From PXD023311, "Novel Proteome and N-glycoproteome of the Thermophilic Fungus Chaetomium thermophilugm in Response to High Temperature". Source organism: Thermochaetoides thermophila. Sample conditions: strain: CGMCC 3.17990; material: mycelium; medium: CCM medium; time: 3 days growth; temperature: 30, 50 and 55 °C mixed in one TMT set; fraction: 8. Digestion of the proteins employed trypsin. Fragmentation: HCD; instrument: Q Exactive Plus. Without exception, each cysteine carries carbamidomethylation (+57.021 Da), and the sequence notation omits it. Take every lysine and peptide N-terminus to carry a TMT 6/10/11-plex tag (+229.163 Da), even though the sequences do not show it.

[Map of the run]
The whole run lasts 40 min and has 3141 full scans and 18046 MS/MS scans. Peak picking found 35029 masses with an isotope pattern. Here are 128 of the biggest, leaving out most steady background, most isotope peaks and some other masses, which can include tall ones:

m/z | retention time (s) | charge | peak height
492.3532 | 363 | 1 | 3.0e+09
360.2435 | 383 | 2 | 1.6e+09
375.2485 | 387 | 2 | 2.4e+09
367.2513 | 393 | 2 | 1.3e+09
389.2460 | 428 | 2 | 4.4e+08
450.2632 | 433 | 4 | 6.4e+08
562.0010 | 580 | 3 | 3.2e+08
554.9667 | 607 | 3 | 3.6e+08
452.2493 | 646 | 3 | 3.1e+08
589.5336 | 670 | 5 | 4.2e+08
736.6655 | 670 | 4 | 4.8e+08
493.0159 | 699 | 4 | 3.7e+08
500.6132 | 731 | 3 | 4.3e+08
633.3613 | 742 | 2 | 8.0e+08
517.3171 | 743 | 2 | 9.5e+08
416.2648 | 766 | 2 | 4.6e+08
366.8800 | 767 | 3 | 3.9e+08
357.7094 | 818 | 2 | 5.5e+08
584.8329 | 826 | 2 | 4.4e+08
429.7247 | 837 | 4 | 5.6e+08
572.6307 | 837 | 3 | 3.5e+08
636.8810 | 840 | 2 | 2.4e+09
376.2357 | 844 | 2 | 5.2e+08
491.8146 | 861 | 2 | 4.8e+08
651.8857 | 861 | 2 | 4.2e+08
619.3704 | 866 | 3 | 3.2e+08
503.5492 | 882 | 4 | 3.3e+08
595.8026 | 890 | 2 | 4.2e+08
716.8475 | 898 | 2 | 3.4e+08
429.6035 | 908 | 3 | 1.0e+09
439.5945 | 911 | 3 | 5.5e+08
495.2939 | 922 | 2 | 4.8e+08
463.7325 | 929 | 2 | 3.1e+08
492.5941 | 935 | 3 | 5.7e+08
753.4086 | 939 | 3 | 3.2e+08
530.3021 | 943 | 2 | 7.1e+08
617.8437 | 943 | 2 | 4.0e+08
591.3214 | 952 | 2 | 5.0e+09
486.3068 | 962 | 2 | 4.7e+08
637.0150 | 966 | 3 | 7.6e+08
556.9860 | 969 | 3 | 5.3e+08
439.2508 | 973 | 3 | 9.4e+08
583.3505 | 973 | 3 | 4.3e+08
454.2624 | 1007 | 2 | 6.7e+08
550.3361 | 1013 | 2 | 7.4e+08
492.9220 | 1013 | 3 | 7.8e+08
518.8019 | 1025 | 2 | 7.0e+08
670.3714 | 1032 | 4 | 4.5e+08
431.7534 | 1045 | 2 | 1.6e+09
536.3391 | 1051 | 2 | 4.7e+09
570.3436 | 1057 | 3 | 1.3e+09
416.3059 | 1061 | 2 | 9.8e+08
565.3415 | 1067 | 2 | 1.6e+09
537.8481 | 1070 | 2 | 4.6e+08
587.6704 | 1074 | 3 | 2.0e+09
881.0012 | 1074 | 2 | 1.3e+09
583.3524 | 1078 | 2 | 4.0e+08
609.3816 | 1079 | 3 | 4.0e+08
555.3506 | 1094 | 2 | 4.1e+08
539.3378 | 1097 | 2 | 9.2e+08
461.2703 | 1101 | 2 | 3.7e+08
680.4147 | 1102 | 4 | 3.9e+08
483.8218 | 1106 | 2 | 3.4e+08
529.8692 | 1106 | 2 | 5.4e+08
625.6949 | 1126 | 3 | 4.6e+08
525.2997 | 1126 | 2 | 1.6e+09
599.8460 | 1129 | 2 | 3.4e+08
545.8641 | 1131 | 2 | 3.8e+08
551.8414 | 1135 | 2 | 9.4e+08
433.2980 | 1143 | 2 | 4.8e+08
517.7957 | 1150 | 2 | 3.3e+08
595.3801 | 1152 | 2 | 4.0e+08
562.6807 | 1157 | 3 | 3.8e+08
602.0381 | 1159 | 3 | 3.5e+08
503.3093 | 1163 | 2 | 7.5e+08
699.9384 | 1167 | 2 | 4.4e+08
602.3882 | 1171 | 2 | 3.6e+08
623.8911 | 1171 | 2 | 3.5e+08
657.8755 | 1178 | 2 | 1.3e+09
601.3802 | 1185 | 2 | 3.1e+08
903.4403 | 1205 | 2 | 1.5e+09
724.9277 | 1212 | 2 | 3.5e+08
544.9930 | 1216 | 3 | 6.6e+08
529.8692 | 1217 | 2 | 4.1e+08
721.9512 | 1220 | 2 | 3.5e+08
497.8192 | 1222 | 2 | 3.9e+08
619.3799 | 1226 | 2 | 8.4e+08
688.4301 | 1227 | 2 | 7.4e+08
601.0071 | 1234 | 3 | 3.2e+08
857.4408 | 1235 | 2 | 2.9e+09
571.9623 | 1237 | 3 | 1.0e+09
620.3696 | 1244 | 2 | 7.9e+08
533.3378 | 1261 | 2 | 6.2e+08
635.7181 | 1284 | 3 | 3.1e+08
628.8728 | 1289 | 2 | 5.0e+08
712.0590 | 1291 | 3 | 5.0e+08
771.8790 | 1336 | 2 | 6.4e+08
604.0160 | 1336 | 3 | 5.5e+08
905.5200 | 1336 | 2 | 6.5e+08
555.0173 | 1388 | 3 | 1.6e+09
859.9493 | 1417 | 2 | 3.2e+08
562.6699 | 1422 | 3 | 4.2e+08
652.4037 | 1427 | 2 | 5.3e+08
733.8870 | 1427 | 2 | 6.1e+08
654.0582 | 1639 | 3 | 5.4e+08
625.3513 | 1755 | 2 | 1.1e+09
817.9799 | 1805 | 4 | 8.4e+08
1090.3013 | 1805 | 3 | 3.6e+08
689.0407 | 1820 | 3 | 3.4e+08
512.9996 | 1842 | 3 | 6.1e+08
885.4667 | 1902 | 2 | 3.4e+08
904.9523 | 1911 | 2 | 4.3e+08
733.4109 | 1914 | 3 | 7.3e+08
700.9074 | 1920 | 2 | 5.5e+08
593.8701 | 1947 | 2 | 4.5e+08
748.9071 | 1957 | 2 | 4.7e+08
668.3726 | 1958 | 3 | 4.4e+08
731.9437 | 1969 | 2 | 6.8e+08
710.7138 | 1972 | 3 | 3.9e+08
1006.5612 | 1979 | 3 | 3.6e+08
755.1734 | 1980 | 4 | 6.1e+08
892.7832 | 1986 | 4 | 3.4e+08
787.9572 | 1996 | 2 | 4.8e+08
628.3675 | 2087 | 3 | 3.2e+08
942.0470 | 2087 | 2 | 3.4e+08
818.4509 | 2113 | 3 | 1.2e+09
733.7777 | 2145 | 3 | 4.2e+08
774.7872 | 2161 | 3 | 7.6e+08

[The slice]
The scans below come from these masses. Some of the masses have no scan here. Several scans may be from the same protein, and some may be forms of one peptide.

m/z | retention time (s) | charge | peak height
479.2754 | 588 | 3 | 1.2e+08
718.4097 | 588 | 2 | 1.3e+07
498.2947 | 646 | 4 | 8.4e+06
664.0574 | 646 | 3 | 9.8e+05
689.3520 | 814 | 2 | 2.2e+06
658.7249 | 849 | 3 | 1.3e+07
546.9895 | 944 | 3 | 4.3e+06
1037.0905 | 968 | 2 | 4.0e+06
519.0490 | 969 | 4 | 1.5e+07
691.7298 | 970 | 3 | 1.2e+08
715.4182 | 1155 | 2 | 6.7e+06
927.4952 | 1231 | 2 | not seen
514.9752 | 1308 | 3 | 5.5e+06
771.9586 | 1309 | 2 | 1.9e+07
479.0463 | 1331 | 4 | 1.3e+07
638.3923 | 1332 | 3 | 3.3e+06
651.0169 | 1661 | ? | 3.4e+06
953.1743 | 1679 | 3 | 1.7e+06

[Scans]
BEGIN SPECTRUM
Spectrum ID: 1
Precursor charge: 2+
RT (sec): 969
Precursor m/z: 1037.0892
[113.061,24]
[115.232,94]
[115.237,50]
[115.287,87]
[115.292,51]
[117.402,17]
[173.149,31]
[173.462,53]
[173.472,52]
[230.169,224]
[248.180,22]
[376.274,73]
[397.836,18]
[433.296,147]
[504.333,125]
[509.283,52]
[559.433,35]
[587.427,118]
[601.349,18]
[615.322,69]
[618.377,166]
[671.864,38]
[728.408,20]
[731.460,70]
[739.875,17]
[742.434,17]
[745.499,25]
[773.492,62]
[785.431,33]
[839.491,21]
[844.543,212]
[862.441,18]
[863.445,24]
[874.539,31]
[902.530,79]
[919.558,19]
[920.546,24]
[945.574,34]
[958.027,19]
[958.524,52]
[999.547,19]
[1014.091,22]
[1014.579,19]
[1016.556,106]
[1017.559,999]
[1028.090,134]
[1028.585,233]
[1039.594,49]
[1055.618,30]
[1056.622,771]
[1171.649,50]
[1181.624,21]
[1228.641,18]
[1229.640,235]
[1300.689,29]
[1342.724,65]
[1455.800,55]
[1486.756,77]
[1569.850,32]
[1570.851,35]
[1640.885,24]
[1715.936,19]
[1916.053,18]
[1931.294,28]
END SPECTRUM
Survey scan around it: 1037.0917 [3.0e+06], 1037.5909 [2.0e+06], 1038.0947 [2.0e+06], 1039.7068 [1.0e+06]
Labelled peaks: 376.274 is y1, 433.296 is y2, 504.333 is y3, 618.377 is y4, 731.460 is y5, 844.543 is y6, 1056.622 is y8, 1171.649 is y9, 1300.689 is y10, 1486.756 is y12, 587.427 is b1, 773.492 is b3, 902.530 is b4, 1017.559 is b5, 1229.640 is b7, 615.322 is b7++, 1342.724 is b8, 671.864 is b8++, 1455.800 is b9, 728.408 is b9++, 1569.850 is b10, 785.431 is b10++, 1640.885 is b11, 601.349 is y4-NH3, 1039.594 is y8-NH3, 999.547 is b5-H2O, 559.433 is a1, 745.499 is a3, 874.539 is a4, 1028.090 is p-H2O++, 1028.585 is p-NH3++, 230.169 is intact tag, 1570.851 is b10 isotope
Ranking:
  KGEEDPDLINAGK, probability 0.99

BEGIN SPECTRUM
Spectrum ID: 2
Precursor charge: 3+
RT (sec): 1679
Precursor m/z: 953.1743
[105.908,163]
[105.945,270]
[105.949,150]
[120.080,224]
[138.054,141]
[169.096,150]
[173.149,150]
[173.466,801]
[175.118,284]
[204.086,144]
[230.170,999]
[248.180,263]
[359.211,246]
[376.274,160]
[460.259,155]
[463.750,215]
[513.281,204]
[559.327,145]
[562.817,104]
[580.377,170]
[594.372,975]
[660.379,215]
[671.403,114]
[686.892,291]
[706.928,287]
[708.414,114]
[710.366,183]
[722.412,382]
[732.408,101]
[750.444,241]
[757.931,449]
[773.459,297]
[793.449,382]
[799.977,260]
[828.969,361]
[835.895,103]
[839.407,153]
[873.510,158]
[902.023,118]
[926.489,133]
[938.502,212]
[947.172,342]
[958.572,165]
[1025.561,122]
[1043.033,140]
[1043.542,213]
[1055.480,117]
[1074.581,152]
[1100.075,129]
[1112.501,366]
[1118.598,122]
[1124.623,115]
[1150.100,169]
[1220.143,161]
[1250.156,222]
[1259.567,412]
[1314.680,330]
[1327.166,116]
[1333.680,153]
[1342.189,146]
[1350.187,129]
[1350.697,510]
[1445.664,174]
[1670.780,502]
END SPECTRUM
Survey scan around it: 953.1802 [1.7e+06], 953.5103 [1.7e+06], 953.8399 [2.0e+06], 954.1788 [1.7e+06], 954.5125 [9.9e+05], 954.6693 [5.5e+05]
Labelled peaks: no assignments
Ranking: unassigned

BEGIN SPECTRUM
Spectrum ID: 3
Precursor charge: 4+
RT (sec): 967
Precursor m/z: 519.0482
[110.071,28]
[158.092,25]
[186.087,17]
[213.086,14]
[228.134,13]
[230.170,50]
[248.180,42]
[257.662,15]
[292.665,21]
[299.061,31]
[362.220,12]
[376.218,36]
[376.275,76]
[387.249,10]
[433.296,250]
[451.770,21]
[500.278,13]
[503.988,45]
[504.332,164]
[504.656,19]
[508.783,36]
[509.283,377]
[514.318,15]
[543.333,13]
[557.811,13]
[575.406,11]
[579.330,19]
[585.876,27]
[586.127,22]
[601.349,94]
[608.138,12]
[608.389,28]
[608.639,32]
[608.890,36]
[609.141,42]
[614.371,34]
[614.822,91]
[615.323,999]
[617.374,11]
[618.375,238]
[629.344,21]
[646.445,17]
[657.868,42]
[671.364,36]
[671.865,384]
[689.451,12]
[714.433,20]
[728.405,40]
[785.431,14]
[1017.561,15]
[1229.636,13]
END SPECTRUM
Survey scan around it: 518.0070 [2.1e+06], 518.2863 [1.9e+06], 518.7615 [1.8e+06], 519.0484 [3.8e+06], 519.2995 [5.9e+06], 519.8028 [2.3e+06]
Same neutral mass as scan 1, in a different charge state and at about the same time. Shared peaks include that scan's b7++, b8++, b9++, b10++, y1, y2, y3 and y4.
Labelled peaks: 376.275 is y1, 433.296 is y2, 504.332 is y3, 618.375 is y4, 387.249 is b3++, 451.770 is b4++, 1017.561 is b5, 509.283 is b5++, 557.811 is b6++, 1229.636 is b7, 615.323 is b7++, 671.865 is b8++, 728.405 is b9++, 785.431 is b10++, 601.349 is y4-NH3, 714.433 is y5-NH3, 500.278 is b5-H2O++, 158.092 is NA-CO internal, 186.087 is NA internal, 213.086 is DP internal, 228.134 is IN internal, 230.170 is intact tag
Ranking:
  KGEEDPDLINAGK, probability 0.99

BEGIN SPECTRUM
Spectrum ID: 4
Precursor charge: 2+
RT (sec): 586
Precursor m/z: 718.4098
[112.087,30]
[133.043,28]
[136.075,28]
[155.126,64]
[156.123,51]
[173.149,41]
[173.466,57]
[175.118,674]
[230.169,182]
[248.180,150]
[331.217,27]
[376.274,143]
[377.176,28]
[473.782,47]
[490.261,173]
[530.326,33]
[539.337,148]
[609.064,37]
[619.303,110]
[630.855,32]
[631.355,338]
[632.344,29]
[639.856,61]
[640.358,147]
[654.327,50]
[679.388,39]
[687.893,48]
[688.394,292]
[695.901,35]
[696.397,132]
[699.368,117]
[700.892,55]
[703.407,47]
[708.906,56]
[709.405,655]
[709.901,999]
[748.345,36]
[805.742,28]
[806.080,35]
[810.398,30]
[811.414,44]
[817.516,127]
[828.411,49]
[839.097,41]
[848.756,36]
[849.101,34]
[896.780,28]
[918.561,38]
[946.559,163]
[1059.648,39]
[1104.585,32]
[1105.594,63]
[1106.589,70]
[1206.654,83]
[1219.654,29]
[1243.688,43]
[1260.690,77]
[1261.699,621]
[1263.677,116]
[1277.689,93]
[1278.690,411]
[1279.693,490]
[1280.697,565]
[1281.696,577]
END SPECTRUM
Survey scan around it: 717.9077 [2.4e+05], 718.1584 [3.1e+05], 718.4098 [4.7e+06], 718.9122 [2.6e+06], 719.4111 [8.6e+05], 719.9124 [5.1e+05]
Labelled peaks: 175.118 is y1, 377.176 is y3, 490.261 is y4, 619.303 is y5, 748.345 is y6, 1105.594 is y7, 331.217 is b1, 817.516 is b3, 946.559 is b4, 473.782 is b4++, 1059.648 is b5, 530.326 is b5++, 1261.699 is b7, 631.355 is b7++, 1243.688 is b7-H2O, 918.561 is a4, 709.405 is p-H2O++, 709.901 is p-NH3++, 112.087 is imm(R-NH3), 230.169 is intact tag, 1106.589 is y7 isotope
Ranking:
  TKEELSDR, probability 0.99

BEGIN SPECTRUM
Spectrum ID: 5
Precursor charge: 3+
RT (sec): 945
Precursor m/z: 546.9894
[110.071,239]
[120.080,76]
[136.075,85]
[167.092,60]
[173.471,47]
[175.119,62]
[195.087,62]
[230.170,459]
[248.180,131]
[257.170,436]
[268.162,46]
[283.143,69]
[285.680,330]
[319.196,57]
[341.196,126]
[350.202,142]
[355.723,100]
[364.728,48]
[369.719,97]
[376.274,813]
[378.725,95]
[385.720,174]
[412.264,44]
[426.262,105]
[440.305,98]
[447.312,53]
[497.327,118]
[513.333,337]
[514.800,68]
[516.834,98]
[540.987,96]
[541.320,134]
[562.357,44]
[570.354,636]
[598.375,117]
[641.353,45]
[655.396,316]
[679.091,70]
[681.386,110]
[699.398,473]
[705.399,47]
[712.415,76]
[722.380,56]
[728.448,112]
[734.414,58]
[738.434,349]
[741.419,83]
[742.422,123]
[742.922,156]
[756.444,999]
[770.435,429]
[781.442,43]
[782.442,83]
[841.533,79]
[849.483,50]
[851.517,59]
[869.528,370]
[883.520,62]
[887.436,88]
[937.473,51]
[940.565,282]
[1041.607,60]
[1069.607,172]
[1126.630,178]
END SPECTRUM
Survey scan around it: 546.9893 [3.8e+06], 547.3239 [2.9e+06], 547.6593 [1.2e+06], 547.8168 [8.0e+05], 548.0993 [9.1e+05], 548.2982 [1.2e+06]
Labelled peaks: 376.274 is y1, 513.333 is y2, 257.170 is y2++, 570.354 is y3, 285.680 is y3++, 699.398 is y4, 350.202 is y4++, 770.435 is y5, 385.720 is y5++, 883.520 is y6, 440.305 is b2, 497.327 is b3, 598.375 is b4, 655.396 is b5, 756.444 is b6, 869.528 is b7, 940.565 is b8, 1069.607 is b9, 1126.630 is b10, 681.386 is y4-H2O, 341.196 is y4-H2O++, 738.434 is b6-H2O, 851.517 is b7-H2O, 728.448 is a6, 841.533 is a7, 1041.607 is a9, 540.987 is p-H2O+++, 167.092 is GH-CO internal, 195.087 is GH internal, 110.071 is imm(H), 230.170 is intact tag, 541.320 is p-H2O+++ isotope
Ranking:
  PLGTGTLAEGHK, probability 0.99

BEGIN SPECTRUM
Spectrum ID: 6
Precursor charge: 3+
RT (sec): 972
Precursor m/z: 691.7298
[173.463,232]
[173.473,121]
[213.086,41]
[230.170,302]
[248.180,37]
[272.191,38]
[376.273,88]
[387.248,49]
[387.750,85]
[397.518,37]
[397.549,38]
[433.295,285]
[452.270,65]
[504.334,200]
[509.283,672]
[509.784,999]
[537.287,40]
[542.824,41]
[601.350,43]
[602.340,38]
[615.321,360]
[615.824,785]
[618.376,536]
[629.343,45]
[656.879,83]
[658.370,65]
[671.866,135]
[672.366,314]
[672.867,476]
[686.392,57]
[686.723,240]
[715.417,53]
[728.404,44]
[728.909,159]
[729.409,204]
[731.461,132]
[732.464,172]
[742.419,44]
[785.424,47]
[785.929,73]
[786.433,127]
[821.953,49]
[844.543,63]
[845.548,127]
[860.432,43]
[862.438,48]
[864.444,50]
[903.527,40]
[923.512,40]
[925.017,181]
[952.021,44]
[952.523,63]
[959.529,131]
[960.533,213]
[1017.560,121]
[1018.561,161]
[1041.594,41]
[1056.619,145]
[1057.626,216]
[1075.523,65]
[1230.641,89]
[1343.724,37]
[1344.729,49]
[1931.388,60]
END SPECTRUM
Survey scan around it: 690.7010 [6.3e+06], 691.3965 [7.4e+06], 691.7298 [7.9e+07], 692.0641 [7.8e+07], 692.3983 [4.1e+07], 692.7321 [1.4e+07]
The same neutral mass as scan 1, in a different charge state and at about the same time. Recurring here: scan 1's b10++, y1, y2, y3, y4, y5, y6 and y8.
Labelled peaks: 376.273 is y1, 433.295 is y2, 504.334 is y3, 618.376 is y4, 731.461 is y5, 844.543 is y6, 1056.619 is y8, 387.248 is b3++, 1017.560 is b5, 509.283 is b5++, 615.321 is b7++, 671.866 is b8++, 728.404 is b9++, 785.424 is b10++, 601.350 is y4-NH3, 230.170 is intact tag, 785.929 is b10++ isotope, 786.433 is b10++ 2nd isotope
Ranking:
  KGEEDPDLINAGK, probability 0.99

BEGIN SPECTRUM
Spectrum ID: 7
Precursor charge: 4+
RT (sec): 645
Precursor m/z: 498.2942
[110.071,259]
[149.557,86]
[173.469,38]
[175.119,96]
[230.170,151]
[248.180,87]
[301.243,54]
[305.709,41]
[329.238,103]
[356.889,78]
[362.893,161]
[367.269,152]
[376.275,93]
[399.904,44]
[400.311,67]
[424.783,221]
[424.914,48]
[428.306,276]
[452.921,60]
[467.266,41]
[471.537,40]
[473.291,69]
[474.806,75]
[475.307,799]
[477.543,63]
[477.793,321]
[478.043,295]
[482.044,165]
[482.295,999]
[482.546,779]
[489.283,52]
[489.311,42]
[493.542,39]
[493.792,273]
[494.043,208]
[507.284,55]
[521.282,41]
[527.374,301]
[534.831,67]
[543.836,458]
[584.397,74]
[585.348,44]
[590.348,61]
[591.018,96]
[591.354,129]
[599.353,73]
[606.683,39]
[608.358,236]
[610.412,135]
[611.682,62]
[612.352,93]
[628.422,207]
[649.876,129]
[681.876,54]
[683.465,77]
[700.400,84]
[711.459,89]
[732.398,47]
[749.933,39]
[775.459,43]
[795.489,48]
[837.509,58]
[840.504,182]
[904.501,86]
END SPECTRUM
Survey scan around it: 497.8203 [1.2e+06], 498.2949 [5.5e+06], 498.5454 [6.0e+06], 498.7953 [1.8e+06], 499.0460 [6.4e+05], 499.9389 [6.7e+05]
Labelled peaks: 376.275 is y1, 367.269 is y2++, 424.783 is y3++, 475.307 is y4++, 543.836 is y5++, 362.893 is y5+++, 608.358 is y6++, 681.876 is y7++, 732.398 is y8++, 329.238 is b1, 428.306 is b2, 527.374 is b3, 628.422 is b4, 775.459 is b5, 904.501 is b6, 521.282 is b7++, 534.831 is y5-H2O++, 599.353 is y6-H2O++, 649.876 is y7-CH4SO++, 700.400 is y8-CH4SO++, 610.412 is b4-H2O, 711.459 is b5-CH4SO, 840.504 is b6-CH4SO, 301.243 is a1, 400.311 is a2, 482.295 is p-CH4SO++++, 493.792 is p-H2O++++, 494.043 is p-NH3++++, 473.291 is DK internal, 110.071 is imm(H), 230.170 is intact tag, 482.546 is p-CH4SO++++ isotope
Ranking:
  VVVTM(ox)EHTDKK, probability 0.99

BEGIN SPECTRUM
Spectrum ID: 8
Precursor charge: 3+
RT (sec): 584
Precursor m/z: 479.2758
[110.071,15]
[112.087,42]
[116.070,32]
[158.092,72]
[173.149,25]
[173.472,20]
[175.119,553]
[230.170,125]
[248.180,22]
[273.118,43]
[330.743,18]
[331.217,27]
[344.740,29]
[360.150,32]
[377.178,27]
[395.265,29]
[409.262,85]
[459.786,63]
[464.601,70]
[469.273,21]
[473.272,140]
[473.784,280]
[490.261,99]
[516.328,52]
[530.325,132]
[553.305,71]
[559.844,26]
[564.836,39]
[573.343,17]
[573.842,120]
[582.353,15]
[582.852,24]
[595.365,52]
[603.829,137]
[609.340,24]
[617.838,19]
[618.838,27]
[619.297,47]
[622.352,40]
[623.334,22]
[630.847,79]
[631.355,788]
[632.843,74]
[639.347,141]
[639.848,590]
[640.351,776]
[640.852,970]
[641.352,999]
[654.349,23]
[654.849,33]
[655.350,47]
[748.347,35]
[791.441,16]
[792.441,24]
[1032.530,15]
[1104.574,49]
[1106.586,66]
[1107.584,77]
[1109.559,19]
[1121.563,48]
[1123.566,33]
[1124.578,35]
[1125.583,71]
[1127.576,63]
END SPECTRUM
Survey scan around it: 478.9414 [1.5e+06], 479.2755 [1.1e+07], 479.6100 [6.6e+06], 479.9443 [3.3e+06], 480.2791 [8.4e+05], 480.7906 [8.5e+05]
The same neutral mass as scan 4, at another charge and at about the same time. The peaks in common include scan 4's b1, b4++, b5++, b7++, y1, y3, y4 and y6.
Labelled peaks: 175.119 is y1, 377.178 is y3, 490.261 is y4, 748.347 is y6, 553.305 is y7++, 331.217 is b1, 344.740 is b2++, 409.262 is b3++, 473.784 is b4++, 530.325 is b5++, 573.842 is b6++, 631.355 is b7++, 158.092 is y1-NH3, 273.118 is y2-NH3, 360.150 is y3-NH3, 564.836 is b6-H2O++, 622.352 is b7-H2O++, 473.272 is p-H2O+++, 112.087 is imm(R-NH3), 230.170 is intact tag
Ranking:
  TKEELSDR, probability 0.99

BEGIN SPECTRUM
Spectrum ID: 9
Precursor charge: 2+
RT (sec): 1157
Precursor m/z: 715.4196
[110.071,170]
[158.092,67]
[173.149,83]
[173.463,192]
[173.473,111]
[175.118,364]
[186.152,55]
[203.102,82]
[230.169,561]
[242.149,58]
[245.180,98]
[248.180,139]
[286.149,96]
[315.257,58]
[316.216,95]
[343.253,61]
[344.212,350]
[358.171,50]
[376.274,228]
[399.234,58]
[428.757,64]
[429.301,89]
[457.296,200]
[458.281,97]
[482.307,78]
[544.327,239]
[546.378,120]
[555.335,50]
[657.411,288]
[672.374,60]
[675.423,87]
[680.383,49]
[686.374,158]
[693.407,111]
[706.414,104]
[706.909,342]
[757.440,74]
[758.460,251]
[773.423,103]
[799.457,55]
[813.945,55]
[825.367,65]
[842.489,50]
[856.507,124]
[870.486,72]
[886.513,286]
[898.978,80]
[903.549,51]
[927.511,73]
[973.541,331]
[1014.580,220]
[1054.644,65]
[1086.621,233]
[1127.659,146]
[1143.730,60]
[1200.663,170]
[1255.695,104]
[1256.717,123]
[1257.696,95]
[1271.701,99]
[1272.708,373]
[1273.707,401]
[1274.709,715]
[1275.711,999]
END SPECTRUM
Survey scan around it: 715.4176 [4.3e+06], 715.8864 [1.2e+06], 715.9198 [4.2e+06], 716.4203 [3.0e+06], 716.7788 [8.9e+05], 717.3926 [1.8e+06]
Labelled peaks: 175.118 is y1, 672.374 is y5, 773.423 is y6, 973.541 is y8, 1086.621 is y9, 344.212 is b1, 457.296 is b2, 544.327 is b3, 657.411 is b4, 758.460 is b5, 886.513 is b6, 1014.580 is b7, 1127.659 is b8, 158.092 is y1-NH3, 286.149 is y2-NH3, 399.234 is y3-NH3, 316.216 is a1, 429.301 is a2, 706.414 is p-H2O++, 706.909 is p-NH3++, 358.171 is TQQ internal, 230.169 is intact tag
Ranking:
  NLSLTQQLQR, probability 0.99

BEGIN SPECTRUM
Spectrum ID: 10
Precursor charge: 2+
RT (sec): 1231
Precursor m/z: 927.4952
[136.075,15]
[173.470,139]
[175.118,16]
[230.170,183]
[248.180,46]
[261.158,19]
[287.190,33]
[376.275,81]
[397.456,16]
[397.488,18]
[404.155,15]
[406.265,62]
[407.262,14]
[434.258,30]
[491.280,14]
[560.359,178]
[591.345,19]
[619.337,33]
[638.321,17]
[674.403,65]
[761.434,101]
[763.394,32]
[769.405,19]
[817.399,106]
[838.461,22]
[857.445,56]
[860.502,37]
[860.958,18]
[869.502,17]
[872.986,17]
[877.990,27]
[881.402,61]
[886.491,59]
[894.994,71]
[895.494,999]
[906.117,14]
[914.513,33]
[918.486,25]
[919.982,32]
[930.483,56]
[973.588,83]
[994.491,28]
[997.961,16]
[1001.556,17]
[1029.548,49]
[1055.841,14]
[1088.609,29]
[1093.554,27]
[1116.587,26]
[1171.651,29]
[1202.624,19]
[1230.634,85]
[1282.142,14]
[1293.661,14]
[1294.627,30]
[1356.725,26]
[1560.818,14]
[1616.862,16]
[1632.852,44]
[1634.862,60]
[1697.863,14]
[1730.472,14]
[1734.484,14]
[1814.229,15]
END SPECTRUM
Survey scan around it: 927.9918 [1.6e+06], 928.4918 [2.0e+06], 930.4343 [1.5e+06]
Labelled peaks: 376.275 is y1, 560.359 is y3, 674.403 is y4, 761.434 is y5, 860.502 is y6, 973.588 is y7, 1088.609 is y8, 287.190 is b1, 434.258 is b2, 491.280 is b3, 619.337 is b5, 881.402 is b7, 994.491 is b8, 1093.554 is b9, 1294.627 is b11, 1171.651 is y9-CH4SO, 1356.725 is y12-CH4SO, 817.399 is b7-CH4SO, 930.483 is b8-CH4SO, 1029.548 is b9-CH4SO, 1116.587 is b10-CH4SO, 1230.634 is b11-CH4SO, 406.265 is a2, 591.345 is a5, 895.494 is p-CH4SO++, 918.486 is p-H2O++, 230.170 is intact tag
Ranking:
  GFGGAM(ox)DLVSNPSK, probability 0.99

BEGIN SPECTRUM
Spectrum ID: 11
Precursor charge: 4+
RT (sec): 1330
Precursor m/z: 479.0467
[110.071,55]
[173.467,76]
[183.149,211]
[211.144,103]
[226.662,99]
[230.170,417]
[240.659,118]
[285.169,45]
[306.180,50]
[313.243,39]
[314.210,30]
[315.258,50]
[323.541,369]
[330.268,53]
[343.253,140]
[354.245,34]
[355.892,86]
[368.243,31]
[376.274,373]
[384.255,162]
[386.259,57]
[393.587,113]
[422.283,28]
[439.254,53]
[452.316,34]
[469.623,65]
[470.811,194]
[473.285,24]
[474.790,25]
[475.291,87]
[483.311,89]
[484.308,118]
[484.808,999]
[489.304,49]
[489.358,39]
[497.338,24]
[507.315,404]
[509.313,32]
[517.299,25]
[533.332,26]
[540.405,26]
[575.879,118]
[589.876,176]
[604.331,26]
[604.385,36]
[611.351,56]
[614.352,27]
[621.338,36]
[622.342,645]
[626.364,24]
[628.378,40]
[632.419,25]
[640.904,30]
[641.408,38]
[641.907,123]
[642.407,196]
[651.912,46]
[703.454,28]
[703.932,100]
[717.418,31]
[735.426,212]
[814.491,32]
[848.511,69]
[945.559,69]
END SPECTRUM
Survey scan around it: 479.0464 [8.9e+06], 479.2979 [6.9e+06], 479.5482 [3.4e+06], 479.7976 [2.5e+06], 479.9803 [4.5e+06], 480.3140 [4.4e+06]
Labelled peaks: 376.274 is y1, 507.315 is y2, 622.342 is y3, 735.426 is y4, 848.511 is y5, 945.559 is y6, 473.285 is y6++, 651.912 is y7++, 343.253 is b1, 240.659 is b2++, 611.351 is b3, 306.180 is b3++, 484.808 is b4++, 323.541 is b4+++, 533.332 is b5++, 355.892 is b5+++, 589.876 is b6++, 393.587 is b6+++, 703.932 is b8++, 469.623 is b8+++, 489.304 is y2-H2O, 604.331 is y3-H2O, 717.418 is y4-H2O, 315.258 is a1, 452.316 is a2, 474.790 is p-NH3++++, 183.149 is PL-CO internal, 211.144 is PL internal, 439.254 is PLID internal, 626.364 is HMK internal, 110.071 is imm(H), 230.170 is intact tag
Ranking:
  IHMKPLIDMK, probability 0.99

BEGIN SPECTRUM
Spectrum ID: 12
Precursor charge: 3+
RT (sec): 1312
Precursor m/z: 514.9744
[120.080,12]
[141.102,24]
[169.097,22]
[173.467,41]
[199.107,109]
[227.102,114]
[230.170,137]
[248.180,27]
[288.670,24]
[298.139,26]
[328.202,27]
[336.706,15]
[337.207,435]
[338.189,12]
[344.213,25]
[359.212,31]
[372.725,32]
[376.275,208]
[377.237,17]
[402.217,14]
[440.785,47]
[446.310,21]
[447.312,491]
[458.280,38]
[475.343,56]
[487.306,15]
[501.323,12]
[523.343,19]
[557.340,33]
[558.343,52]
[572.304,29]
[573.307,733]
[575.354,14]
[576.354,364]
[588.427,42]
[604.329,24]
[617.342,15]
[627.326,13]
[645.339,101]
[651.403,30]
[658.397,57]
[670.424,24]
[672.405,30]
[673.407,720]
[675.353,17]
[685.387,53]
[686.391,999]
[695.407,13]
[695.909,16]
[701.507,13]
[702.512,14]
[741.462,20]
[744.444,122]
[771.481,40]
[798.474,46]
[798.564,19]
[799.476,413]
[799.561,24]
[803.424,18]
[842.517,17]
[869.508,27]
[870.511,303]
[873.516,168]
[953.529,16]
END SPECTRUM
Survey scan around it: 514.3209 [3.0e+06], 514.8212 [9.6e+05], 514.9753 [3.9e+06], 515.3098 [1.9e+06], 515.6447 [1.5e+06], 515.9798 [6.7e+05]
Labelled peaks: 376.275 is y1, 447.312 is y2, 576.354 is y3, 673.407 is y4, 337.207 is y4++, 744.444 is y5, 372.725 is y5++, 359.212 is b1, 458.280 is b2, 573.307 is b3, 686.391 is b4, 799.476 is b5, 870.511 is b6, 558.343 is y3-H2O, 328.202 is y4-H2O++, 658.397 is a4, 771.481 is a5, 842.517 is a6, 141.102 is AP-CO internal, 169.097 is AP internal, 199.107 is PE-CO internal, 227.102 is PE internal, 298.139 is APE internal, 230.170 is intact tag
Ranking:
  EVDIIAPEAK, probability 0.99

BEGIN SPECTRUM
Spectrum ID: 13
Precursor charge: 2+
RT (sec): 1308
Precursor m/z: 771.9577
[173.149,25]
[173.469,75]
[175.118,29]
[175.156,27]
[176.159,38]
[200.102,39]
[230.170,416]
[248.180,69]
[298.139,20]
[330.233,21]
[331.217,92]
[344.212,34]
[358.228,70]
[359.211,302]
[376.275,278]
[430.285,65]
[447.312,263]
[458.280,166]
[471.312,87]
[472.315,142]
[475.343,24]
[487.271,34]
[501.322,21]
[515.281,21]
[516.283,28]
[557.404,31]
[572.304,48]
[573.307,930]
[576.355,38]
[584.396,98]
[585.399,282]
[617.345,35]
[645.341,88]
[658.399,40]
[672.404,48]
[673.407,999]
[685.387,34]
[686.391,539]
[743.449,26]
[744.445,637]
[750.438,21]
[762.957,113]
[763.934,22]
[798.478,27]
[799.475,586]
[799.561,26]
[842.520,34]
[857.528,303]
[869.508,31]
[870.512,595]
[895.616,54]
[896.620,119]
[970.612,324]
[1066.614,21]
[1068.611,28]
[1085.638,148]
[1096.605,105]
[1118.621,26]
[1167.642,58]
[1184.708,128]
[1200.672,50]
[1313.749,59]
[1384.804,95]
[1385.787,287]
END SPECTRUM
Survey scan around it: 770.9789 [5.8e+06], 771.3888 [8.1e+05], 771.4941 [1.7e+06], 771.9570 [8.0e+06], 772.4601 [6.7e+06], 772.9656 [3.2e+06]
The same neutral mass as scan 12, at another charge and at about the same time. Recurring here: that scan's b4, b5, b6, y1, y2, y3, y4 and y5.
Labelled peaks: 376.275 is y1, 447.312 is y2, 576.355 is y3, 673.407 is y4, 744.445 is y5, 857.528 is y6, 970.612 is y7, 1085.638 is y8, 1184.708 is y9, 359.211 is b1, 458.280 is b2, 573.307 is b3, 686.391 is b4, 799.475 is b5, 870.512 is b6, 1096.605 is b8, 1167.642 is b9, 1068.611 is y8-NH3, 331.217 is a1, 430.285 is a2, 658.399 is a4, 842.520 is a6, 762.957 is p-H2O++, 298.139 is APE internal, 230.170 is intact tag
Ranking:
  EVDIIAPEAK, probability 0.99

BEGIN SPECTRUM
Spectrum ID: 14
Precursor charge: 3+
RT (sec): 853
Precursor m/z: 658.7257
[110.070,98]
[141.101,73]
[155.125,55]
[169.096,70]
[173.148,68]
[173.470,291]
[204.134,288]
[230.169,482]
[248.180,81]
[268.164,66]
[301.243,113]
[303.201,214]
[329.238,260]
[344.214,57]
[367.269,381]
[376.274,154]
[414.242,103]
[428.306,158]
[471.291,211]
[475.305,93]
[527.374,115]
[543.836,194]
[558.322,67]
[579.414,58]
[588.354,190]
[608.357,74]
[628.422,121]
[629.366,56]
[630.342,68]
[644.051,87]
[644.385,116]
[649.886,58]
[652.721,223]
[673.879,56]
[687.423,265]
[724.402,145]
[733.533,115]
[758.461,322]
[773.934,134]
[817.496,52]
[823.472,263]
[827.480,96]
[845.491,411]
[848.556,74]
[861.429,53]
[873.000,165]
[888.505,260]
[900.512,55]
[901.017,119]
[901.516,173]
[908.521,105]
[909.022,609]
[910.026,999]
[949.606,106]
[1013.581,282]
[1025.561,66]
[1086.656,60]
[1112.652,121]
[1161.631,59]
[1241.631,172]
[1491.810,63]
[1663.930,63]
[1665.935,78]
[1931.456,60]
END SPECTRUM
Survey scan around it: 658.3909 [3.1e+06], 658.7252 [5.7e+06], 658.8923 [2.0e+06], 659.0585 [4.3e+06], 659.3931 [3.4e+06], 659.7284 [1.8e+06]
Relative to scan 7, this peptide measures about 15.99 Da lighter. Shared peaks include scan 7's b2, b3, b4, y1, y2++, y4++, y5++ and y6++. Shifted by that mass, divided by the ion's charge: that scan's b6 to 888.505, y7++ to 673.879, y8++ to 724.402.
Labelled peaks: 376.274 is y1, 733.533 is y2, 367.269 is y2++, 848.556 is y3, 949.606 is y4, 475.305 is y4++, 1086.656 is y5, 543.836 is y5++, 608.357 is y6++, 673.879 is y7++, 724.402 is y8++, 773.934 is y9++, 823.472 is y10++, 329.238 is b1, 428.306 is b2, 527.374 is b3, 628.422 is b4, 888.505 is b6, 1025.561 is b7, 1241.631 is b9, 301.243 is a1, 652.721 is p-H2O+++, 110.070 is imm(H), 230.169 is intact tag
Ranking:
  VVVTMEHTDKK, probability 0.99

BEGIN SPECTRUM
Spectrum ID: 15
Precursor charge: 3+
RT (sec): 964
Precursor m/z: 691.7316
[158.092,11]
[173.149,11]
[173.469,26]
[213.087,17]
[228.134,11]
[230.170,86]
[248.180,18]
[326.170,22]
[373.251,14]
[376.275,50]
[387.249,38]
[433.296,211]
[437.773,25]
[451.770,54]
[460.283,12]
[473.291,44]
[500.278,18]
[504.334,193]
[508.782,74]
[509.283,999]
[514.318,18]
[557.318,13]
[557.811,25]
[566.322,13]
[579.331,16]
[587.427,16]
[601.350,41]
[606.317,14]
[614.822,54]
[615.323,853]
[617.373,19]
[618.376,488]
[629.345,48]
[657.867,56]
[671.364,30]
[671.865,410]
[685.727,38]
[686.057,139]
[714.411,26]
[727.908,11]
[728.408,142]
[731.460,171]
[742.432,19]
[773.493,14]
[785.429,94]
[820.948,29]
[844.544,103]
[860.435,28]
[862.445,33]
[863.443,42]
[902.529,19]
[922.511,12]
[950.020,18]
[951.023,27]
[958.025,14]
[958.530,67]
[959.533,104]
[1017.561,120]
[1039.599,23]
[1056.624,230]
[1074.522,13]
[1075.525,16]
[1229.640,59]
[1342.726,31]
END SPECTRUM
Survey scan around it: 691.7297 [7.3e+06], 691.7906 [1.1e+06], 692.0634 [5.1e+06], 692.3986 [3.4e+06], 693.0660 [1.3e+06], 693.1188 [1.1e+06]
Same precursor as scan 6 and at about the same time. The peaks in common include scan 6's b10++, y1, y2, y3, y4, y5, y6 and y8.
Labelled peaks: 376.275 is y1, 433.296 is y2, 504.334 is y3, 618.376 is y4, 731.460 is y5, 844.544 is y6, 1056.624 is y8, 587.427 is b1, 773.493 is b3, 387.249 is b3++, 902.529 is b4, 451.770 is b4++, 1017.561 is b5, 509.283 is b5++, 557.811 is b6++, 1229.640 is b7, 615.323 is b7++, 1342.726 is b8, 671.865 is b8++, 728.408 is b9++, 785.429 is b10++, 820.948 is b11++, 601.350 is y4-NH3, 1039.599 is y8-NH3, 500.278 is b5-H2O++, 606.317 is b7-H2O++, 685.727 is p-H2O+++, 686.057 is p-NH3+++, 213.087 is DP internal, 228.134 is IN internal, 326.170 is PDL internal, 230.170 is intact tag
Ranking:
  KGEEDPDLINAGK, probability 0.99

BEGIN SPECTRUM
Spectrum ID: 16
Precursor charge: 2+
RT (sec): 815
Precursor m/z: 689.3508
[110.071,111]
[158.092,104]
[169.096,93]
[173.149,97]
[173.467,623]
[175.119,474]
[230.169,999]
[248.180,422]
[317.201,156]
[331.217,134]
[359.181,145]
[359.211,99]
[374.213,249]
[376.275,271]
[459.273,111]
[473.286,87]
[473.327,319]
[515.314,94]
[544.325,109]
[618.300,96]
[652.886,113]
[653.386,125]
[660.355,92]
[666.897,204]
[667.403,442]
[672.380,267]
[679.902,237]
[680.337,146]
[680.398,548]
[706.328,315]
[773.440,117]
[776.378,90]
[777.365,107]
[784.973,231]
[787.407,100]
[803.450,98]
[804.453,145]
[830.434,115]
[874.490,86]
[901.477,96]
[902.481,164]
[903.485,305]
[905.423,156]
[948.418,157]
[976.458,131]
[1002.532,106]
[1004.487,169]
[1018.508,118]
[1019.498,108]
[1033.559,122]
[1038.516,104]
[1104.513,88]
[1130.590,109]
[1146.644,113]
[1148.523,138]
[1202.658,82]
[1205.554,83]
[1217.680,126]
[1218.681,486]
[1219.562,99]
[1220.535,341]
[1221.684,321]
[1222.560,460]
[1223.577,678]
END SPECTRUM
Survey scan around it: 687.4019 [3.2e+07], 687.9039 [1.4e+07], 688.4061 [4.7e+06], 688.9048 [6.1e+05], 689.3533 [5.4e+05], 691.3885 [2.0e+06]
Labelled peaks: 175.119 is y1, 374.213 is y3, 1019.498 is y9, 359.211 is b1, 776.378 is b5, 1004.487 is b7, 158.092 is y1-NH3, 331.217 is a1, 230.169 is intact tag
Ranking:
  EMQASLDQAR, probability 0.90

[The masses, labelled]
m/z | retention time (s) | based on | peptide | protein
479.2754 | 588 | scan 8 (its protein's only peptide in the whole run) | TKEELSDR | DJ-1/PfpI domain-containing protein (G0S5K2) (rests on one peptide)
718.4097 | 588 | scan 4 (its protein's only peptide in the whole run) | TKEELSDR | DJ-1/PfpI domain-containing protein (G0S5K2) (rests on one peptide)
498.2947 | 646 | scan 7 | VVVTM(ox)EHTDKK | Succinyl-CoA:3-ketoacid-coenzyme A transferase (G0S2K1)
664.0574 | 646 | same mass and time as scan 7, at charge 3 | VVVTM(ox)EHTDKK | Succinyl-CoA:3-ketoacid-coenzyme A transferase (G0S2K1)
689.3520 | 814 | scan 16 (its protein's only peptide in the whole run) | EMQASLDQAR | Putative poly(A) binding protein (G0S9J4) (rests on one peptide)
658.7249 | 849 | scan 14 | VVVTMEHTDKK | Succinyl-CoA:3-ketoacid-coenzyme A transferase (G0S2K1)
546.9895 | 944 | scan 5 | PLGTGTLAEGHK | 3'(2'),5'-bisphosphate nucleotidase (G0S8U6)
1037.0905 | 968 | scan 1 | KGEEDPDLINAGK | Succinyl-CoA:3-ketoacid-coenzyme A transferase (G0S2K1)
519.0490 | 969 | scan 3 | KGEEDPDLINAGK | Succinyl-CoA:3-ketoacid-coenzyme A transferase (G0S2K1)
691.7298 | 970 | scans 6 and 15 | KGEEDPDLINAGK | Succinyl-CoA:3-ketoacid-coenzyme A transferase (G0S2K1)
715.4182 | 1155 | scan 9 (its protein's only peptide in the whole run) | NLSLTQQLQR | Zn(2)-C6 fungal-type domain-containing protein (G0SB04) (rests on one peptide)
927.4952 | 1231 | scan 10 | GFGGAM(ox)DLVSNPSK | Succinyl-CoA:3-ketoacid-coenzyme A transferase (G0S2K1)
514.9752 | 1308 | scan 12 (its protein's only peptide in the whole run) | EVDIIAPEAK | Glutaredoxin-like protein (G0SEX9) (rests on one peptide)
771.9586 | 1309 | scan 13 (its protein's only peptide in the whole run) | EVDIIAPEAK | Glutaredoxin-like protein (G0SEX9) (rests on one peptide)
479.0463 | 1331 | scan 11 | IHMKPLIDMK | 3'(2'),5'-bisphosphate nucleotidase (G0S8U6)
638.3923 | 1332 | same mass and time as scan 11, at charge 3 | IHMKPLIDMK | 3'(2'),5'-bisphosphate nucleotidase (G0S8U6)
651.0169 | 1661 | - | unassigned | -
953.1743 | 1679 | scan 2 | unassigned | -

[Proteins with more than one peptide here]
- Scans 1, 3, 6, 7, 10, 14 and 15: 3 peptides of Succinyl-CoA:3-ketoacid-coenzyme A transferase (CTHT_0017510, G0S2K1, Chaetomium thermophilum). These scans cover residues 363-375, 428-441 and 444-454 of its 523 residues.
- Scans 5 and 11: 2 peptides of 3'(2'),5'-bisphosphate nucleotidase (CTHT_0043470, G0S8U6, Chaetomium thermophilum). These scans cover residues 211-232 of its 358 residues.